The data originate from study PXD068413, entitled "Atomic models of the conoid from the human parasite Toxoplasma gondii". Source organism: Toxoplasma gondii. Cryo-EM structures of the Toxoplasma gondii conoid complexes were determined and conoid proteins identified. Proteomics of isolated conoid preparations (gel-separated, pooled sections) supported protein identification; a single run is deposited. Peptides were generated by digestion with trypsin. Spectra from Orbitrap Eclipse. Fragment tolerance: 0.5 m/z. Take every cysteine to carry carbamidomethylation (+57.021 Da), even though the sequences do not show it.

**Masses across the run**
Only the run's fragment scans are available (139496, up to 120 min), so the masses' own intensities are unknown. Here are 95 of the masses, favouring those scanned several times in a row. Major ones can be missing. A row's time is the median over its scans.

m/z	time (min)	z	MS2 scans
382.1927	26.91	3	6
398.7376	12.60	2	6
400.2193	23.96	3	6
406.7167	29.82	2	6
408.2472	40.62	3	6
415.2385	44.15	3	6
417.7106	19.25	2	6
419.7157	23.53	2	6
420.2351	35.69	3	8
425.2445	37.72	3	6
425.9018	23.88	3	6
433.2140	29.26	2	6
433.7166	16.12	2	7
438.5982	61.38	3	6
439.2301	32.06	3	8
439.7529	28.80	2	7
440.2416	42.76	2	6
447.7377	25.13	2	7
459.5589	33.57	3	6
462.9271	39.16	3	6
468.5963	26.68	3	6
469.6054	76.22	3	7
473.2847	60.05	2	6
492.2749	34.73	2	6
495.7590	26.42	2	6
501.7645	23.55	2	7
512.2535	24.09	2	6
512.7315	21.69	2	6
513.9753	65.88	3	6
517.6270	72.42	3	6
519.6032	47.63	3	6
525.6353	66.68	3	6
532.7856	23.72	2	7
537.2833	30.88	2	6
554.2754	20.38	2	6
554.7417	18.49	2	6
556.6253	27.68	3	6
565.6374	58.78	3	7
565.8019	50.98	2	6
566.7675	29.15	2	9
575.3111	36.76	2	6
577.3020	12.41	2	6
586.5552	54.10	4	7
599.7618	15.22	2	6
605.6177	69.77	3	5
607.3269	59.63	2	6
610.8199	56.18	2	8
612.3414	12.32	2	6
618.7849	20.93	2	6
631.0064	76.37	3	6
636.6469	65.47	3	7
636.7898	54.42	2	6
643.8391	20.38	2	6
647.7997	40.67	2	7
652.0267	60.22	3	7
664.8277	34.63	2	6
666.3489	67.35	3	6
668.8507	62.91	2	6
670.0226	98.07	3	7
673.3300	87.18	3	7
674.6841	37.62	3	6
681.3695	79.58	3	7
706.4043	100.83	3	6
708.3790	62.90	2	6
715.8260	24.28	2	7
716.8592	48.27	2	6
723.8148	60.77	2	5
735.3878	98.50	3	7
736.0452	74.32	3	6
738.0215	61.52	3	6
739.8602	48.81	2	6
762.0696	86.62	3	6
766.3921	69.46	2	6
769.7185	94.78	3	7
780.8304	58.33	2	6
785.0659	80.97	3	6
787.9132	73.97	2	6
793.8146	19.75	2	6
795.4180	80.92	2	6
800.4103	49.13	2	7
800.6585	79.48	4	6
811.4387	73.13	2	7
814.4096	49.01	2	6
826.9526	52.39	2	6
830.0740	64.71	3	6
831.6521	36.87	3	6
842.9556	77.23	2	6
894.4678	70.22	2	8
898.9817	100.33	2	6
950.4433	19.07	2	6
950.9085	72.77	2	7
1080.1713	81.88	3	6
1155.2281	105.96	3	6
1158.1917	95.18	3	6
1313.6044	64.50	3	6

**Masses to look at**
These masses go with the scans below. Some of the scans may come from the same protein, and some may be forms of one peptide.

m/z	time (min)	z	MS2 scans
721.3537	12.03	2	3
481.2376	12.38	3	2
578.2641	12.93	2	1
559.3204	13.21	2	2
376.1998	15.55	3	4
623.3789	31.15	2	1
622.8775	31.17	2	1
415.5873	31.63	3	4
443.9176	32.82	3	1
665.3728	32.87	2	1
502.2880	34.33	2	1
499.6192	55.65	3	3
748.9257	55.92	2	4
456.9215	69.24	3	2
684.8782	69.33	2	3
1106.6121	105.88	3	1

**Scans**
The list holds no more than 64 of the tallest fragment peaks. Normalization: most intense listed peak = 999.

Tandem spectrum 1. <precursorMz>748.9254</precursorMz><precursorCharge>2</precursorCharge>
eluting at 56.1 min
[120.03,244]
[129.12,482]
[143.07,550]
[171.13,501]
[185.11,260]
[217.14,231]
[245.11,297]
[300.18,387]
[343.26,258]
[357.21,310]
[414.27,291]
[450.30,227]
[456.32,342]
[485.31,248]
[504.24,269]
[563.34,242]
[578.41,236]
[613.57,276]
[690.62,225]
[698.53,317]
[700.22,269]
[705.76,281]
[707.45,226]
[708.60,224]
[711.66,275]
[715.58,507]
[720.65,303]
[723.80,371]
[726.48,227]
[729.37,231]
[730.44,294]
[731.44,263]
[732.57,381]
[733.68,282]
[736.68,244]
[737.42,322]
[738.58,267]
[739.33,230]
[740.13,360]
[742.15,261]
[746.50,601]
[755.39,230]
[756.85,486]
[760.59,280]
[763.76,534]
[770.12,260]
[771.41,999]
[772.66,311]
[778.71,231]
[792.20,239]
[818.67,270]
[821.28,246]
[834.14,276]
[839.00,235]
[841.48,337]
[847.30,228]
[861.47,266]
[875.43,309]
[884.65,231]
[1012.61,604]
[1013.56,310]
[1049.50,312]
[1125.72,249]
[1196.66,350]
Fragment ions: 343.26 [y3+]; 456.32 [y4+]; 700.22 [y6+]; 771.41 [y7+]; 884.65 [y8+]; 1012.61 [y10+]; 1125.72 [y11+]; 563.34 [y11++]; 1196.66 [y12+]; 485.31 [b5+]; 613.57 [b7+]; 726.48 [b8+]; 740.13 [parent-H2O++]; 1013.56 [y10+ isotope]
Proposed peptides:
* KATALGALAEDIPAR (confidence 99%)

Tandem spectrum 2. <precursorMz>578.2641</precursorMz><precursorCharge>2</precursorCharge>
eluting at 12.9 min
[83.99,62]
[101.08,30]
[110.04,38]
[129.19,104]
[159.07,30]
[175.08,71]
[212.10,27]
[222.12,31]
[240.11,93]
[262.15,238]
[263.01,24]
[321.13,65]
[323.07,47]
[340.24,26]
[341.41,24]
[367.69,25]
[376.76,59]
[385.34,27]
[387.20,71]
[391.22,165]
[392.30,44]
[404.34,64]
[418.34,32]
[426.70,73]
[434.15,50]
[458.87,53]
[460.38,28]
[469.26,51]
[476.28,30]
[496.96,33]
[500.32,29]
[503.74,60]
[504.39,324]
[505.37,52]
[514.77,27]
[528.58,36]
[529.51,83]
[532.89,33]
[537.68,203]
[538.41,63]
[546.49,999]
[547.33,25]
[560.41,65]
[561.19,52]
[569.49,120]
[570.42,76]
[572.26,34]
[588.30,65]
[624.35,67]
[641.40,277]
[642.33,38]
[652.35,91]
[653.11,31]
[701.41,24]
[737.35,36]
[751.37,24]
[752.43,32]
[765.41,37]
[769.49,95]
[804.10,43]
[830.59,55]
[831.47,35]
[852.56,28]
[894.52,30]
Fragment ions: 175.08 [y1+]; 262.15 [y2+]; 391.22 [y3+]; 504.39 [y4+]; 641.40 [y5+]; 769.49 [y6+]; 240.11 [b2+]; 387.20 [b3+]; 652.35 [b5+]; 765.41 [b6+]; 894.52 [b7+]; 751.37 [y6-H2O+]; 752.43 [y6-NH3+]; 222.12 [b2-H2O+]; 212.10 [a2+]; 737.35 [a6+]; 569.49 [parent-H2O++]; 110.04 [imm. H]; 392.30 [y3+ isotope]; 505.37 [y4+ isotope]; 642.33 [y5+ isotope]
Proposed peptides:
* [Gln->pyro-Glu]-QQM[Oxidation]QHLESR (confidence 99%)

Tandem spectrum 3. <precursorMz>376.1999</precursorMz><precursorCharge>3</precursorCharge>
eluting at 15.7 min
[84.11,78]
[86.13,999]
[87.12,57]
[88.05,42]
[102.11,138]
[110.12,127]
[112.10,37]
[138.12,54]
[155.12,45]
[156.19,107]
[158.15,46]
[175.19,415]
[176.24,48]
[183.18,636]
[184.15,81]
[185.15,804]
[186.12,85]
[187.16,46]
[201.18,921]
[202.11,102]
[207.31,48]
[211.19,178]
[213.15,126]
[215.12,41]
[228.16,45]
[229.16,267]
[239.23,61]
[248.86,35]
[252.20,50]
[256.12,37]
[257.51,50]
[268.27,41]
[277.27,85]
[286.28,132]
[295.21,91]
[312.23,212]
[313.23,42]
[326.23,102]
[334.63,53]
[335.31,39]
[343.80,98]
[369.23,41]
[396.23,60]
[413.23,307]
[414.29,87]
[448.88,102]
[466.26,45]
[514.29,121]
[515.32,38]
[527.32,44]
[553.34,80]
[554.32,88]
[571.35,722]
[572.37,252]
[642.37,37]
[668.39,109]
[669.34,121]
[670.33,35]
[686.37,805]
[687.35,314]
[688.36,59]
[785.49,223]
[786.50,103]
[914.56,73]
Fragment ions: 175.19 [y1+]; 312.23 [y2+]; 413.23 [y3+]; 207.31 [y3++]; 514.29 [y4+]; 571.35 [y5+]; 286.28 [y5++]; 686.37 [y6+]; 343.80 [y6++]; 785.49 [y7+]; 914.56 [y8+]; 213.15 [b2+]; 158.15 [y1-NH3+]; 295.21 [y2-NH3+]; 396.23 [y3-NH3+]; 553.34 [y5-H2O+]; 554.32 [y5-NH3+]; 277.27 [y5-H2O++]; 668.39 [y6-H2O+]; 669.34 [y6-NH3+]; 448.88 [y8-H2O++]; 185.15 [a2+]; 86.13 [imm. L/I]; 110.12 [imm. H]; 414.29 [y3+ isotope]; 515.32 [y4+ isotope]; 572.37 [y5+ isotope]; 670.33 [y6-NH3+ isotope]; 687.35 [y6+ isotope]; 786.50 [y7+ isotope]
Proposed peptides:
* LVEVDGTTHR (confidence 99%)

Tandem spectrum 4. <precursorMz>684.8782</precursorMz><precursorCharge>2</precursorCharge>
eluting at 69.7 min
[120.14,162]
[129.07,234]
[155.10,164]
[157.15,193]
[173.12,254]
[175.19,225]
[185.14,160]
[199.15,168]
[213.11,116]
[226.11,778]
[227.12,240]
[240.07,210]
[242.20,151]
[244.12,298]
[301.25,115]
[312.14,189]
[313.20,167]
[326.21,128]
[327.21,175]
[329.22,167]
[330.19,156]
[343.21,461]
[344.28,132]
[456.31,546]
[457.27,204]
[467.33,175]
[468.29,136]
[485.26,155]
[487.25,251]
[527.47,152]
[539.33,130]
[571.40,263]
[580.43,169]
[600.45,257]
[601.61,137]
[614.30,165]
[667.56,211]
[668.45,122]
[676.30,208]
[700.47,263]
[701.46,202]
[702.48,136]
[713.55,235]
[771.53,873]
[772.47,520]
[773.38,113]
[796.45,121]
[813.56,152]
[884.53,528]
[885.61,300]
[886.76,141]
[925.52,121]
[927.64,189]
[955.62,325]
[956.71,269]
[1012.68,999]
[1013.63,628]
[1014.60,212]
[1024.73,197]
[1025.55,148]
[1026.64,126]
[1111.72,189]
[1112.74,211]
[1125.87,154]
Against scan 1, this peptide measures about 128.09 Da lighter. Recurring here: scan 1's y3+, y4+, y6+, y7+, y8+ and y10+. Moved by the same mass: that scan's b7+ to 485.26 (b6+ here).
Fragment ions: 175.19 [y1+]; 343.21 [y3+]; 456.31 [y4+]; 571.40 [y5+]; 700.47 [y6+]; 771.53 [y7+]; 884.53 [y8+]; 955.62 [y9+]; 1012.68 [y10+]; 173.12 [b2+]; 244.12 [b3+]; 485.26 [b6+]; 157.15 [y1-H2O+]; 326.21 [y3-NH3+]; 155.10 [b2-H2O+]; 226.11 [b3-H2O+]; 467.33 [b6-H2O+]; 580.43 [b7-H2O+]; 329.22 [a4+]; 457.27 [y4+ isotope]; 772.47 [y7+ isotope]; 885.61 [y8+ isotope]; 1013.63 [y10+ isotope]
Proposed peptides:
* ATALGALAEDIPAR (confidence 99%)

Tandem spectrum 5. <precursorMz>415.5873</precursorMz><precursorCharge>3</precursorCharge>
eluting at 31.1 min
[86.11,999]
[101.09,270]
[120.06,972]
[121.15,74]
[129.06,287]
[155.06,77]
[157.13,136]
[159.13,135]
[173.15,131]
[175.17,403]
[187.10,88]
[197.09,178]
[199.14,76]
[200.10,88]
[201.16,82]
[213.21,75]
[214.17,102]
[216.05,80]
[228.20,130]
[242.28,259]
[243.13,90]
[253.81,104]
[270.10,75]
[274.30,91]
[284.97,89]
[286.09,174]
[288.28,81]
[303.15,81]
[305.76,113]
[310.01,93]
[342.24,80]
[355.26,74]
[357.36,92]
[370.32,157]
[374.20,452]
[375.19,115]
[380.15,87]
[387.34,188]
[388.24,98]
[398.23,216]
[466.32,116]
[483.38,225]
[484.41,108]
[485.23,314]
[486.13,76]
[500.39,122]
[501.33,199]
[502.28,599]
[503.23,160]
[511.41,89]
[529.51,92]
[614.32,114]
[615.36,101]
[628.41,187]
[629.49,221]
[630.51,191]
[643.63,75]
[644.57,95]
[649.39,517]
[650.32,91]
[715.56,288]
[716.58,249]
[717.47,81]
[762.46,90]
Fragment ions: 175.17 [y1+]; 303.15 [y2+]; 374.20 [y3+]; 502.28 [y4+]; 649.39 [y5+]; 762.46 [y6+]; 242.28 [b2+]; 370.32 [b3+]; 483.38 [b4+]; 157.13 [y1-H2O+]; 466.32 [b4-NH3+]; 342.24 [a3+]; 86.11 [imm. L/I]; 120.06 [imm. F]; 375.19 [y3+ isotope]; 503.23 [y4+ isotope]; 650.32 [y5+ isotope]
Proposed peptides:
* IKQILFQAQR (confidence 99%)

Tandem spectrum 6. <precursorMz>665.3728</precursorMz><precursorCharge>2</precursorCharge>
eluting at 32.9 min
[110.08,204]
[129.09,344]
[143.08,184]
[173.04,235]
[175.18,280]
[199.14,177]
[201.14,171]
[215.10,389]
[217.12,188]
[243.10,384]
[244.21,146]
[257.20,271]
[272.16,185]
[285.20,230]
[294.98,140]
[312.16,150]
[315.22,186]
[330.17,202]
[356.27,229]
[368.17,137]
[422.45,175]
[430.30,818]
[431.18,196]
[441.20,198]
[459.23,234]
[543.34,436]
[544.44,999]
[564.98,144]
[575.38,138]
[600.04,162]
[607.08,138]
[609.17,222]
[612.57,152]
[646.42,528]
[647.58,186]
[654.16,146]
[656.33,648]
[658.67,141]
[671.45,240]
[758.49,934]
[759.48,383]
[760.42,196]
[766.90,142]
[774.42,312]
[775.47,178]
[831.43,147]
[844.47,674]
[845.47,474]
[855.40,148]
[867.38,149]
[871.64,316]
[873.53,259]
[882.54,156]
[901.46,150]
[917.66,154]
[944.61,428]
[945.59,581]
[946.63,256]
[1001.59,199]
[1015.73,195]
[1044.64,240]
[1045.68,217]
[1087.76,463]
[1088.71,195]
Fragment ions: 175.18 [y1+]; 430.30 [y4+]; 543.34 [y5+]; 671.45 [y6+]; 758.49 [y7+]; 871.64 [y8+]; 1087.76 [y10+]; 544.44 [y10++]; 243.10 [b2+]; 330.17 [b3+]; 459.23 [b4+]; 315.22 [y3-H2O+]; 312.16 [b3-H2O+]; 441.20 [b4-H2O+]; 882.54 [b8-H2O+]; 215.10 [a2+]; 656.33 [parent-H2O++]; 431.18 [y4+ isotope]; 759.48 [y7+ isotope]; 1088.71 [y10+ isotope]
Proposed peptides:
* IESELSKIPSAR (confidence 99%)

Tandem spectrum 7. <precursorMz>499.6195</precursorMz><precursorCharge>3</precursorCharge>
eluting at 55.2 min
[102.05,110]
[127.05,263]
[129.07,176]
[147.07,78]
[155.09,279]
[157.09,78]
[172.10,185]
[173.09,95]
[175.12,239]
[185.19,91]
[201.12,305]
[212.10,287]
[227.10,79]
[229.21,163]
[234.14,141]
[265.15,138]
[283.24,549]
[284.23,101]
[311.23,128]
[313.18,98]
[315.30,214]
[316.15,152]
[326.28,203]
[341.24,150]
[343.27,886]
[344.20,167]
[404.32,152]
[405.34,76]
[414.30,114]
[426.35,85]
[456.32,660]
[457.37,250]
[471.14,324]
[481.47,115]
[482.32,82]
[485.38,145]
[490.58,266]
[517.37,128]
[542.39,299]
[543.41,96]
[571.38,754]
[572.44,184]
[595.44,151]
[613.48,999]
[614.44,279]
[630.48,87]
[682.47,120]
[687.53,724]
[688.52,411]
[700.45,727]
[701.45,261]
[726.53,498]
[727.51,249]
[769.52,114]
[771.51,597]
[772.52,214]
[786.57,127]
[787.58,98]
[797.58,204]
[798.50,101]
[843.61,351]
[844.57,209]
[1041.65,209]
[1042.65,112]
Same neutral mass as scan 1, at another charge. Recurring here: that scan's b5+, b7+, b8+, y3+, y4+, y6+ and y7+.
Fragment ions: 175.12 [y1+]; 343.27 [y3+]; 456.32 [y4+]; 571.38 [y5+]; 700.45 [y6+]; 771.51 [y7+]; 485.38 [b5+]; 542.39 [b6+]; 613.48 [b7+]; 726.53 [b8+]; 797.58 [b9+]; 1041.65 [b11+]; 157.09 [y1-H2O+]; 326.28 [y3-NH3+]; 283.24 [b3-H2O+]; 595.44 [b7-H2O+]; 457.37 [y4+ isotope]; 543.41 [b6+ isotope]; 572.44 [y5+ isotope]; 614.44 [b7+ isotope]; 701.45 [y6+ isotope]; 727.51 [b8+ isotope]; 772.52 [y7+ isotope]; 798.50 [b9+ isotope]; 1042.65 [b11+ isotope]
Proposed peptides:
* KATALGALAEDIPAR (confidence 99%)

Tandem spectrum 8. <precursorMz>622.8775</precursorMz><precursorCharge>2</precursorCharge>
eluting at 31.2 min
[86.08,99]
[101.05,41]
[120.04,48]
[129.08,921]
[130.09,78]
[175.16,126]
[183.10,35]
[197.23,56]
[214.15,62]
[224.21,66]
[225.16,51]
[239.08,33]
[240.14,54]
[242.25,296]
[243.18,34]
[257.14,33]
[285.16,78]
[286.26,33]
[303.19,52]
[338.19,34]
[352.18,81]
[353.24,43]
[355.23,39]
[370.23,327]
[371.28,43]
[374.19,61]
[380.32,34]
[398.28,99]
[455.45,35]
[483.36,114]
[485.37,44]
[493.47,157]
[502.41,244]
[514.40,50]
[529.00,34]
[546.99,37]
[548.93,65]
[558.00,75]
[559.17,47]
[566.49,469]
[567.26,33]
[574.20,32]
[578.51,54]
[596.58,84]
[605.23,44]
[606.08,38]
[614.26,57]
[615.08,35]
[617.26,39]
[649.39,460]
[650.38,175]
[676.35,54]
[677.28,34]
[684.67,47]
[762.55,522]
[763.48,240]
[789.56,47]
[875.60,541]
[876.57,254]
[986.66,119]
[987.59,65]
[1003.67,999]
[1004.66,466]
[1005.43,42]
The same neutral mass as scan 5, in a different charge state and at about the same time. The peaks in common include that scan's b2+, b3+, b4+, y1+, y2+, y3+, y5+ and y6+.
Fragment ions: 175.16 [y1+]; 303.19 [y2+]; 374.19 [y3+]; 649.39 [y5+]; 762.55 [y6+]; 875.60 [y7+]; 1003.67 [y8+]; 566.49 [y9++]; 242.25 [b2+]; 370.23 [b3+]; 483.36 [b4+]; 596.58 [b5+]; 285.16 [y2-H2O+]; 485.37 [y4-NH3+]; 986.66 [y8-NH3+]; 224.21 [b2-H2O+]; 352.18 [b3-H2O+]; 578.51 [b5-H2O+]; 455.45 [a4+]; 502.41 [y4+ or y8++]; 371.28 [b3+ isotope]; 650.38 [y5+ isotope]; 763.48 [y6+ isotope]; 876.57 [y7+ isotope]; 987.59 [y8-NH3+ isotope]; 1004.66 [y8+ isotope]
Proposed peptides:
* IKQILFQAQR (confidence 99%)

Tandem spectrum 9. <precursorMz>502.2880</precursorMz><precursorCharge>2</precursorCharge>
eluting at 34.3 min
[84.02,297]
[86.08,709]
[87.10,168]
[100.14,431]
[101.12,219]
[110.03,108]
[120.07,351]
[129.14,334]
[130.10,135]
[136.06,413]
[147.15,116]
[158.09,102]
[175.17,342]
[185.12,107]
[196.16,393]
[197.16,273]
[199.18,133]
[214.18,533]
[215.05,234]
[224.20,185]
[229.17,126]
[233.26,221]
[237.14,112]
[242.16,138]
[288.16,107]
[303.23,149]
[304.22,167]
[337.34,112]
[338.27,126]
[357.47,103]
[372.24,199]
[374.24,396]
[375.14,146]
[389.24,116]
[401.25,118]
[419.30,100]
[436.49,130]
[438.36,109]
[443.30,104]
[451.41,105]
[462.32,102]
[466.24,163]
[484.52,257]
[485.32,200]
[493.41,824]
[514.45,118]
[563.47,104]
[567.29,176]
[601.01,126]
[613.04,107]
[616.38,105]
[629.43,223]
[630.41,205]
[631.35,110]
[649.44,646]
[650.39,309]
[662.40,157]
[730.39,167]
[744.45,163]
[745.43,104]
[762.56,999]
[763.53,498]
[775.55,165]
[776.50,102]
Relative to scan 5, the neutral mass is about 241.18 Da lighter. The peaks in common include that scan's y1+, y2+, y3+, y5+ and y6+. Moved by the same mass: scan 5's b4+ to 242.16 (b2+ here).
Fragment ions: 175.17 [y1+]; 303.23 [y2+]; 374.24 [y3+]; 649.44 [y5+]; 762.56 [y6+]; 438.36 [y7++]; 242.16 [b2+]; 158.09 [y1-NH3+]; 224.20 [b2-H2O+]; 337.34 [b3-H2O+]; 338.27 [b3-NH3+]; 214.18 [a2+]; 493.41 [parent-H2O++]; 86.08 [imm. L/I]; 120.07 [imm. F]; 650.39 [y5+ isotope]; 763.53 [y6+ isotope]
Proposed peptides:
* QILFQAQR (confidence 99%)

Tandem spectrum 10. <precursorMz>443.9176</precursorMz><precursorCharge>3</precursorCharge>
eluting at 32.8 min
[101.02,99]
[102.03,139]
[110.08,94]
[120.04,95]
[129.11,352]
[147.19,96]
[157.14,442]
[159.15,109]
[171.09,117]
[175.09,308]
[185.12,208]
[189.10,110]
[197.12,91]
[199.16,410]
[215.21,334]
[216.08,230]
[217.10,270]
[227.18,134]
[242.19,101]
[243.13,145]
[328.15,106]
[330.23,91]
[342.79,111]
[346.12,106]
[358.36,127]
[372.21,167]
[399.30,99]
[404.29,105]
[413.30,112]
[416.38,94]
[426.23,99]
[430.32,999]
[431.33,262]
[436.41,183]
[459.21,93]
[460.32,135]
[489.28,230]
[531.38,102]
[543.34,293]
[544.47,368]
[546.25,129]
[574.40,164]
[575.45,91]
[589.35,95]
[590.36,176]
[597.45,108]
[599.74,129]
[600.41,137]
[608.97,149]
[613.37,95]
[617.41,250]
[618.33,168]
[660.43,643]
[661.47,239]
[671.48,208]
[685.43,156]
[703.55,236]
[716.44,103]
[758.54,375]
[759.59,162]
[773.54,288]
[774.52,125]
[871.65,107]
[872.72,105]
The same neutral mass as scan 6, in a different charge state and at about the same time. The peaks in common include scan 6's b4+, y1+, y4+, y5+, y6+, y7+, y8+ and y10++.
Fragment ions: 175.09 [y1+]; 430.32 [y4+]; 543.34 [y5+]; 671.48 [y6+]; 758.54 [y7+]; 871.65 [y8+]; 436.41 [y8++]; 544.47 [y10++]; 608.97 [y11++]; 243.13 [b2+]; 330.23 [b3+]; 459.21 [b4+]; 157.14 [y1-H2O+]; 413.30 [y4-NH3+]; 215.21 [a2+]; 431.33 [y4+ isotope]; 759.59 [y7+ isotope]
Proposed peptides:
* IESELSKIPSAR (confidence 99%)

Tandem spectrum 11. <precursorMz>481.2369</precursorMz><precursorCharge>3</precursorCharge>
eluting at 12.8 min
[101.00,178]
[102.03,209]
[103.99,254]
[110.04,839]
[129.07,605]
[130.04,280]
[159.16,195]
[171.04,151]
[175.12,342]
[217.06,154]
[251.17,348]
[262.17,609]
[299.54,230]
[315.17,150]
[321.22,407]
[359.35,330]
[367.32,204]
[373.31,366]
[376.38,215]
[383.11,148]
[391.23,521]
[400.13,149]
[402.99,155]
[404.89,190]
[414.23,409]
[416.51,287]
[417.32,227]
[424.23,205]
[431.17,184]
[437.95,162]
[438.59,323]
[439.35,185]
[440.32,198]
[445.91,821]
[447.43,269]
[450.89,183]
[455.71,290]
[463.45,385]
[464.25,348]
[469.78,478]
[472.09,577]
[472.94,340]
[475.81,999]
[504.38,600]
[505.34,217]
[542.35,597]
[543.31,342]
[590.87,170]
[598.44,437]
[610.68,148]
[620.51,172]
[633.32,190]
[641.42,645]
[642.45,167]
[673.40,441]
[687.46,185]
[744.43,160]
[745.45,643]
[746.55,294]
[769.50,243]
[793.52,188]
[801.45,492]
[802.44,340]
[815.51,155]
Relative to scan 2, this peptide measures about 286.18 Da heavier. Shared peaks include scan 2's y1+, y2+, y3+, y4+, y5+ and y6+. Moved by the same mass: scan 2's b3+ to 673.40 (b5+ here).
Fragment ions: 175.12 [y1+]; 262.17 [y2+]; 391.23 [y3+]; 504.38 [y4+]; 641.42 [y5+]; 321.22 [y5++]; 769.50 [y6+]; 450.89 [y7++]; 438.59 [y10+++]; 414.23 [b3+]; 542.35 [b4+]; 673.40 [b5+]; 801.45 [b6+]; 469.78 [b7++]; 590.87 [b9++]; 376.38 [y6-H2O++]; 102.03 [a1+]; 103.99 [imm. M]; 110.04 [imm. H]; 505.34 [y4+ isotope]; 642.45 [y5+ isotope]
Proposed peptides:
* ERQQMQHLESR (confidence 99%)

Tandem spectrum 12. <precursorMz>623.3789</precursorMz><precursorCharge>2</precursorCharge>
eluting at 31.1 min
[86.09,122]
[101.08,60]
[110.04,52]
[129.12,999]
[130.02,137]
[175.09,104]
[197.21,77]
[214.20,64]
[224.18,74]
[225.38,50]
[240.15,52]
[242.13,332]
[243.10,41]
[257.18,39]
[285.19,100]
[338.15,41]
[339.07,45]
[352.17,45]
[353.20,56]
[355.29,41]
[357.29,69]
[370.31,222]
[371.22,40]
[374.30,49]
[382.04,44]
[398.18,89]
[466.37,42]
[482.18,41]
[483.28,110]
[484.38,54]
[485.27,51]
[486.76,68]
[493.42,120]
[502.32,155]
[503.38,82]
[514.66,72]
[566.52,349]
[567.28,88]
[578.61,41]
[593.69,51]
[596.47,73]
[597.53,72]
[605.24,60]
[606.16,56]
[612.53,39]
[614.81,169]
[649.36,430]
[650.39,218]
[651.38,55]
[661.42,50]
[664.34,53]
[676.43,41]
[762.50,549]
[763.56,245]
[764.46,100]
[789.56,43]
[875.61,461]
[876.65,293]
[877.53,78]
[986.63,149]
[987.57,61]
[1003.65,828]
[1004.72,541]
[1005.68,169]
Fragment ions: 175.09 [y1+]; 374.30 [y3+]; 502.32 [y4+]; 649.36 [y5+]; 762.50 [y6+]; 875.61 [y7+]; 1003.65 [y8+]; 566.52 [y9++]; 242.13 [b2+]; 370.31 [b3+]; 483.28 [b4+]; 596.47 [b5+]; 285.19 [y2-H2O+]; 357.29 [y3-NH3+]; 986.63 [y8-NH3+]; 224.18 [b2-H2O+]; 352.17 [b3-H2O+]; 353.20 [b3-NH3+]; 466.37 [b4-NH3+]; 214.20 [a2+]; 371.22 [b3+ isotope]; 650.39 [y5+ isotope]; 763.56 [y6+ isotope]; 876.65 [y7+ isotope]; 987.57 [y8-NH3+ isotope]; 1004.72 [y8+ isotope]
Proposed peptides:
* IKQILFQAQR isolated at M+1 (confidence 99%)

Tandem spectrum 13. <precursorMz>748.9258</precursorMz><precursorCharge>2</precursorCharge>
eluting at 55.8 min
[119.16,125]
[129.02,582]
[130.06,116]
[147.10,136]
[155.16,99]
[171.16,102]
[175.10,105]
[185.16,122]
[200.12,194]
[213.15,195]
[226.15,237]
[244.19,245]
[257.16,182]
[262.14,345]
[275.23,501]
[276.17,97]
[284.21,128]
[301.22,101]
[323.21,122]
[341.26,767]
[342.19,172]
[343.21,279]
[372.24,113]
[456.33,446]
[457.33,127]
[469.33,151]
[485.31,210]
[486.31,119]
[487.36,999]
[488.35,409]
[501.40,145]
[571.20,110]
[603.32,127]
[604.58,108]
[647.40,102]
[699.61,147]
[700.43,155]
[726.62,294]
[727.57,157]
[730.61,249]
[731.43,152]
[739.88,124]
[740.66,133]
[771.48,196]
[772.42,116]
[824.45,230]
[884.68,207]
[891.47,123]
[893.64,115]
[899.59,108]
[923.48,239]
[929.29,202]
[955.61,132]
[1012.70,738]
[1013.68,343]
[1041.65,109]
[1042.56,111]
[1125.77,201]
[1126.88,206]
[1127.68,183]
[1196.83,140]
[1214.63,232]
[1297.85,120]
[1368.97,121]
The same neutral mass as scan 7, in a different charge state. Recurring here: scan 7's b8+, b11+, y1+, y3+, y4+, y5+, y6+ and y7+.
Fragment ions: 175.10 [y1+]; 343.21 [y3+]; 456.33 [y4+]; 571.20 [y5+]; 700.43 [y6+]; 771.48 [y7+]; 884.68 [y8+]; 955.61 [y9+]; 1012.70 [y10+]; 1125.77 [y11+]; 1196.83 [y12+]; 1297.85 [y13+]; 1368.97 [y14+]; 200.12 [b2+]; 301.22 [b3+]; 372.24 [b4+]; 485.31 [b5+]; 726.62 [b8+]; 1041.65 [b11+]; 284.21 [b3-NH3+]; 739.88 [parent-H2O++]; 727.57 [b8+ isotope]; 772.42 [y7+ isotope]; 1013.68 [y10+ isotope]
Proposed peptides:
* KATALGALAEDIPAR (confidence 99%)

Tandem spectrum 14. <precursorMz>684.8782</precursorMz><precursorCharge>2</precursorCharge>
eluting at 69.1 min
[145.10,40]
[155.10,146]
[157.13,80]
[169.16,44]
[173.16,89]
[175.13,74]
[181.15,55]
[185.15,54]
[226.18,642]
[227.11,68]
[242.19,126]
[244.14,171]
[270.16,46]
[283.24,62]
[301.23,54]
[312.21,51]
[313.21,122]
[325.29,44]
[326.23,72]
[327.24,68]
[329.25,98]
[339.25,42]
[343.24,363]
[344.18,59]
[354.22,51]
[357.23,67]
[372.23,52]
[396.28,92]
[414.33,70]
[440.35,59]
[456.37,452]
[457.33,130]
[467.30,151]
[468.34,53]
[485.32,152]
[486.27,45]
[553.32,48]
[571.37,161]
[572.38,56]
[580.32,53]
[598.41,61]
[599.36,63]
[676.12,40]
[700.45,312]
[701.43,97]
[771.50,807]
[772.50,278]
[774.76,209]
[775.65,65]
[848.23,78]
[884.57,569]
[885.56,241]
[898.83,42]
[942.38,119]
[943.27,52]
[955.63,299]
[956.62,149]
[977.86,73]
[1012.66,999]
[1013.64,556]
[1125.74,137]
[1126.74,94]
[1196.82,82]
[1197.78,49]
Same precursor as scan 4. Shared peaks include that scan's y3+, y4+, y5+, y6+, y7+, y8+, y9+ and y10+.
Fragment ions: 175.13 [y1+]; 343.24 [y3+]; 456.37 [y4+]; 571.37 [y5+]; 700.45 [y6+]; 771.50 [y7+]; 884.57 [y8+]; 955.63 [y9+]; 1012.66 [y10+]; 1125.74 [y11+]; 1196.82 [y12+]; 173.16 [b2+]; 244.14 [b3+]; 357.23 [b4+]; 414.33 [b5+]; 485.32 [b6+]; 598.41 [b7+]; 157.13 [y1-H2O+]; 325.29 [y3-H2O+]; 326.23 [y3-NH3+]; 553.32 [y5-H2O+]; 155.10 [b2-H2O+]; 226.18 [b3-H2O+]; 339.25 [b4-H2O+]; 396.28 [b5-H2O+]; 467.30 [b6-H2O+]; 145.10 [a2+]; 329.25 [a4+]; 676.12 [parent-H2O++]; 486.27 [b6+ isotope]; 572.38 [y5+ isotope]; 701.43 [y6+ isotope]; 772.50 [y7+ isotope]; 885.56 [y8+ isotope]; 956.62 [y9+ isotope]; 1013.64 [y10+ isotope]; 1126.74 [y11+ isotope]; 1197.78 [y12+ isotope]
Proposed peptides:
* ATALGALAEDIPAR (confidence 99%)

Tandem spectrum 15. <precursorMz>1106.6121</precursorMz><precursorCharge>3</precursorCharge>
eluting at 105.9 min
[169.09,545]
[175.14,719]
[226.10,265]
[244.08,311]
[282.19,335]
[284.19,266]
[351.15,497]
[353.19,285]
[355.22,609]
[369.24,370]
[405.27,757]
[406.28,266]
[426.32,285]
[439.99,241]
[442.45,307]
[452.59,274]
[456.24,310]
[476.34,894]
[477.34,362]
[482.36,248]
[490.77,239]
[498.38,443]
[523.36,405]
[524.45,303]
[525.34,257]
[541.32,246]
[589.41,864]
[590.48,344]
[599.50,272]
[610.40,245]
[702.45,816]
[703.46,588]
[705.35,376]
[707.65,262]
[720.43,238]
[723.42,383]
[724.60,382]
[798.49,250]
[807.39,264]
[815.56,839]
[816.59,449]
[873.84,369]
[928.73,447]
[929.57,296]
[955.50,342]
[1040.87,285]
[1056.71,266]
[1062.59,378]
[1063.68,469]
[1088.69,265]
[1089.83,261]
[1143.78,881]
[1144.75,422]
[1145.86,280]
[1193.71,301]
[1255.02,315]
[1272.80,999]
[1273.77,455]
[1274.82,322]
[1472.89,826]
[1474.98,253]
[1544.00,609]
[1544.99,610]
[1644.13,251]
Fragment ions: 175.14 [y1+]; 405.27 [y3+]; 476.34 [y4+]; 589.41 [y5+]; 702.45 [y6+]; 815.56 [y7+]; 928.73 [y8+]; 1056.71 [y9+]; 1143.78 [y10+]; 1272.80 [y11+]; 1472.89 [y13+]; 1544.00 [y14+]; 523.36 [b6+]; 610.40 [b7+]; 723.42 [b8+]; 798.49 [y7-NH3+]; 1040.87 [y19-H2O++]; 406.28 [y3+ isotope]; 477.34 [y4+ isotope]; 590.48 [y5+ isotope]; 816.59 [y7+ isotope]; 929.57 [y8+ isotope]; 1144.75 [y10+ isotope]; 1273.77 [y11+ isotope]; 1544.99 [y14+ isotope]
Proposed peptides:
* GLAPAISLPVTAETPEQVASLESQLLLLATER (confidence 90%)

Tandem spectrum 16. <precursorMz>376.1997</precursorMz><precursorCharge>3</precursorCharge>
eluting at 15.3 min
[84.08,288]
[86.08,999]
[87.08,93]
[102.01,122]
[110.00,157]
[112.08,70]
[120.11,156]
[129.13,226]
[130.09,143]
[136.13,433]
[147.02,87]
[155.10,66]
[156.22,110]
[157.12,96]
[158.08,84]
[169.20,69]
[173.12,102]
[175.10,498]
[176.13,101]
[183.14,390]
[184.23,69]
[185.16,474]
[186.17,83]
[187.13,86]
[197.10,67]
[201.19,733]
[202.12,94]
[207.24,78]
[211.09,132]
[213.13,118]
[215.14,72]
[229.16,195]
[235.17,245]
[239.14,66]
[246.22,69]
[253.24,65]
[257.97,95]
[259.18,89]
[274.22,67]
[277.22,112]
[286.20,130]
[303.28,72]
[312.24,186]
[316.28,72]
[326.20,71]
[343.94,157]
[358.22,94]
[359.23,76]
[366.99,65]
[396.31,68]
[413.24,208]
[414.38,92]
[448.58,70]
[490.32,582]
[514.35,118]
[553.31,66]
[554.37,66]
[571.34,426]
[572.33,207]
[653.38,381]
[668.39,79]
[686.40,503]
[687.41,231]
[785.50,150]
The same precursor as scan 3 and at about the same time. The peaks in common include scan 3's y3+, y3++, y4+, y5+, y5++, y6+, y6++ and y7+.
Fragment ions: 175.10 [y1+]; 312.24 [y2+]; 413.24 [y3+]; 207.24 [y3++]; 514.35 [y4+]; 571.34 [y5+]; 286.20 [y5++]; 686.40 [y6+]; 343.94 [y6++]; 785.50 [y7+]; 213.13 [b2+]; 396.31 [y3-NH3+]; 553.31 [y5-H2O+]; 277.22 [y5-H2O++]; 668.39 [y6-H2O+]; 185.16 [a2+]; 86.08 [imm. L/I]; 110.00 [imm. H]; 572.33 [y5+ isotope]; 687.41 [y6+ isotope]
Proposed peptides:
* LVEVDGTTHR (confidence 99%)

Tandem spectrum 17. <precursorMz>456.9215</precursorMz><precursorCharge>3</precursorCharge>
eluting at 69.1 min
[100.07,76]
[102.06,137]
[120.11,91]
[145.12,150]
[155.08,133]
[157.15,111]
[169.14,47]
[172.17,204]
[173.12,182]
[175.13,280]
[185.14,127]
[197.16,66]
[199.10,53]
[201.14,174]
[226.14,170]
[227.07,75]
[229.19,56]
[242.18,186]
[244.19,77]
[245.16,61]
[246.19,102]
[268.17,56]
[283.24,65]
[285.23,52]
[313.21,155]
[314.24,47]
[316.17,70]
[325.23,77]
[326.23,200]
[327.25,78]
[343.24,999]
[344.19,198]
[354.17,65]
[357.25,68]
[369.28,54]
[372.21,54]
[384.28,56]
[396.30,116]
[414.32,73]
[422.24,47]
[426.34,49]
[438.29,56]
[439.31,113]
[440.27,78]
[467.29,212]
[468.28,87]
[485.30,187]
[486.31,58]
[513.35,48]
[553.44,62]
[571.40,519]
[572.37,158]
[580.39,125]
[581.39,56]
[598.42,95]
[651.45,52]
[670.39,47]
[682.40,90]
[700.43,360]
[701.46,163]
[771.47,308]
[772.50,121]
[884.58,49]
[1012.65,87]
Same neutral mass as scan 4, in a different charge state. Shared peaks include that scan's b6+, y1+, y3+, y5+, y6+, y7+, y8+ and y10+.
Fragment ions: 175.13 [y1+]; 246.19 [y2+]; 343.24 [y3+]; 172.17 [y3++]; 571.40 [y5+]; 700.43 [y6+]; 771.47 [y7+]; 884.58 [y8+]; 1012.65 [y10+]; 244.19 [b3+]; 357.25 [b4+]; 414.32 [b5+]; 485.30 [b6+]; 598.42 [b7+]; 157.15 [y1-H2O+]; 325.23 [y3-H2O+]; 438.29 [y4-H2O+]; 439.31 [y4-NH3+]; 682.40 [y6-H2O+]; 155.08 [b2-H2O+]; 226.14 [b3-H2O+]; 396.30 [b5-H2O+]; 467.29 [b6-H2O+]; 580.39 [b7-H2O+]; 651.45 [b8-H2O+]; 145.12 [a2+]; 326.23 [y3-NH3+ or b8-H2O++]; 468.28 [b6-H2O+ isotope]; 486.31 [b6+ isotope]; 572.37 [y5+ isotope]; 581.39 [b7-H2O+ isotope]; 701.46 [y6+ isotope]; 772.50 [y7+ isotope]
Proposed peptides:
* ATALGALAEDIPAR (confidence 99%)

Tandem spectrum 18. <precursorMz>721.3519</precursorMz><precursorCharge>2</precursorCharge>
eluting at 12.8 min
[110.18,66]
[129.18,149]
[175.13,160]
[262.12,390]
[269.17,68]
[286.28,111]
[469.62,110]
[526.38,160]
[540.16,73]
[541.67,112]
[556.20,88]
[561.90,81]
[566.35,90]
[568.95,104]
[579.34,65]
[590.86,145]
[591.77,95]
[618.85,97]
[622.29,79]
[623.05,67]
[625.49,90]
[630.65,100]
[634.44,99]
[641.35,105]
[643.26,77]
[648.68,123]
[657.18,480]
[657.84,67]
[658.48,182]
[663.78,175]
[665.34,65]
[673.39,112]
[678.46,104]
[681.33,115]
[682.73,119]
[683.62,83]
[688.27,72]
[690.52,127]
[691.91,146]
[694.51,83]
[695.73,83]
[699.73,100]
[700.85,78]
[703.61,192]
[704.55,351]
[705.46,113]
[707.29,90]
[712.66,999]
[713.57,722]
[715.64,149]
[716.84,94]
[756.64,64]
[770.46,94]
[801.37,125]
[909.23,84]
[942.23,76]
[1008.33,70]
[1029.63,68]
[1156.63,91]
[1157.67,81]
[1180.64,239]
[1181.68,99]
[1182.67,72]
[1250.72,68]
Same neutral mass as scan 11, at another charge and at about the same time. Shared peaks include scan 11's b5+, b6+, b9++, y1+, y2+ and y5+.
Fragment ions: 175.13 [y1+]; 262.12 [y2+]; 641.35 [y5+]; 1156.63 [y9+]; 657.18 [y10++]; 286.28 [b2+]; 673.39 [b5+]; 801.37 [b6+]; 526.38 [b8++]; 1180.64 [b9+]; 590.86 [b9++]; 634.44 [b10++]; 269.17 [b2-NH3+]; 1250.72 [b10-NH3+]; 712.66 [parent-H2O++]; 110.18 [imm. H]; 1157.67 [y9+ isotope]; 1181.68 [b9+ isotope]
Proposed peptides:
* ERQQMQHLESR (confidence 99%)

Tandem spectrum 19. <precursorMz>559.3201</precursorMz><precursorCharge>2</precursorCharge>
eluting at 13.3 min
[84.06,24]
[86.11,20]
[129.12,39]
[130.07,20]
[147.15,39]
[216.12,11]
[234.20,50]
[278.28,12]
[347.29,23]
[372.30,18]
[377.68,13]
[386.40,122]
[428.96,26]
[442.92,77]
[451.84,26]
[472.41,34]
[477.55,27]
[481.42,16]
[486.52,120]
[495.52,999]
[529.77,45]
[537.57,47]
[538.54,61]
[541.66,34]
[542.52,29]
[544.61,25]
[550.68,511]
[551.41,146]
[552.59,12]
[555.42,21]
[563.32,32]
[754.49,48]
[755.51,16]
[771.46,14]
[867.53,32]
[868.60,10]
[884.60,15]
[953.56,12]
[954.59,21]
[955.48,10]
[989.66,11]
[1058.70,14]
Fragment ions: 147.15 [y1+]; 234.20 [y2+]; 347.29 [y3+]; 563.32 [y5+]; 555.42 [b4+]; 771.46 [b6+]; 386.40 [b6++]; 884.60 [b7+]; 442.92 [b7++]; 486.52 [b8++]; 472.41 [y8-H2O++]; 754.49 [b6-NH3+]; 867.53 [b7-NH3+]; 953.56 [b8-H2O+]; 954.59 [b8-NH3+]; 550.68 [parent-H2O++]; 86.11 [imm. L/I]; 755.51 [b6-NH3+ isotope]; 868.60 [b7-NH3+ isotope]; 955.48 [b8-NH3+ isotope]
Proposed peptides:
* RRIESELSK (confidence 99%)

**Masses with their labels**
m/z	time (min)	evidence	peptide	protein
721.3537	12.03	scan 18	ERQQMQHLESR	Uncharacterized protein (S8GBZ2)
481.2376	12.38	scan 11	ERQQMQHLESR	Uncharacterized protein (S8GBZ2)
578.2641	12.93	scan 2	[Gln->pyro-Glu]-QQM[Oxidation]QHLESR	Uncharacterized protein (S8GBZ2)
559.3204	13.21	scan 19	RRIESELSK	Uncharacterized protein (S8GBZ2)
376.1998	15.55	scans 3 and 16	LVEVDGTTHR	Uncharacterized protein (S8GBZ2)
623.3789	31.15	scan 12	IKQILFQAQR isolated at M+1	Uncharacterized protein (S8GBZ2)
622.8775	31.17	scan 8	IKQILFQAQR	Uncharacterized protein (S8GBZ2)
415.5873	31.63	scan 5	IKQILFQAQR	Uncharacterized protein (S8GBZ2)
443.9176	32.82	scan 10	IESELSKIPSAR	Uncharacterized protein (S8GBZ2)
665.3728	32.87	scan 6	IESELSKIPSAR	Uncharacterized protein (S8GBZ2)
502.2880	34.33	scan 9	QILFQAQR	Uncharacterized protein (S8GBZ2)
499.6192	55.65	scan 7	KATALGALAEDIPAR	Uncharacterized protein (S8GBZ2)
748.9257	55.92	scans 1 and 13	KATALGALAEDIPAR	Uncharacterized protein (S8GBZ2)
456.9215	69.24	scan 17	ATALGALAEDIPAR	Uncharacterized protein (S8GBZ2)
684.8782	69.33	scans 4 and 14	ATALGALAEDIPAR	Uncharacterized protein (S8GBZ2)
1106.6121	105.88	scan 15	GLAPAISLPVTAETPEQVASLESQLLLLATER	Uncharacterized protein (S8GBZ2)

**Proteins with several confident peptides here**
- Scans 1, 2, 3, 4, 5, 6, 7, 8, 9, 10, 11, 12, 13, 14, 15, 16, 17, 18 and 19: 10 peptides of Uncharacterized protein (TGME49_258090, S8GBZ2). These scans cover residues 855-915 and 921-951 of its 954 residues.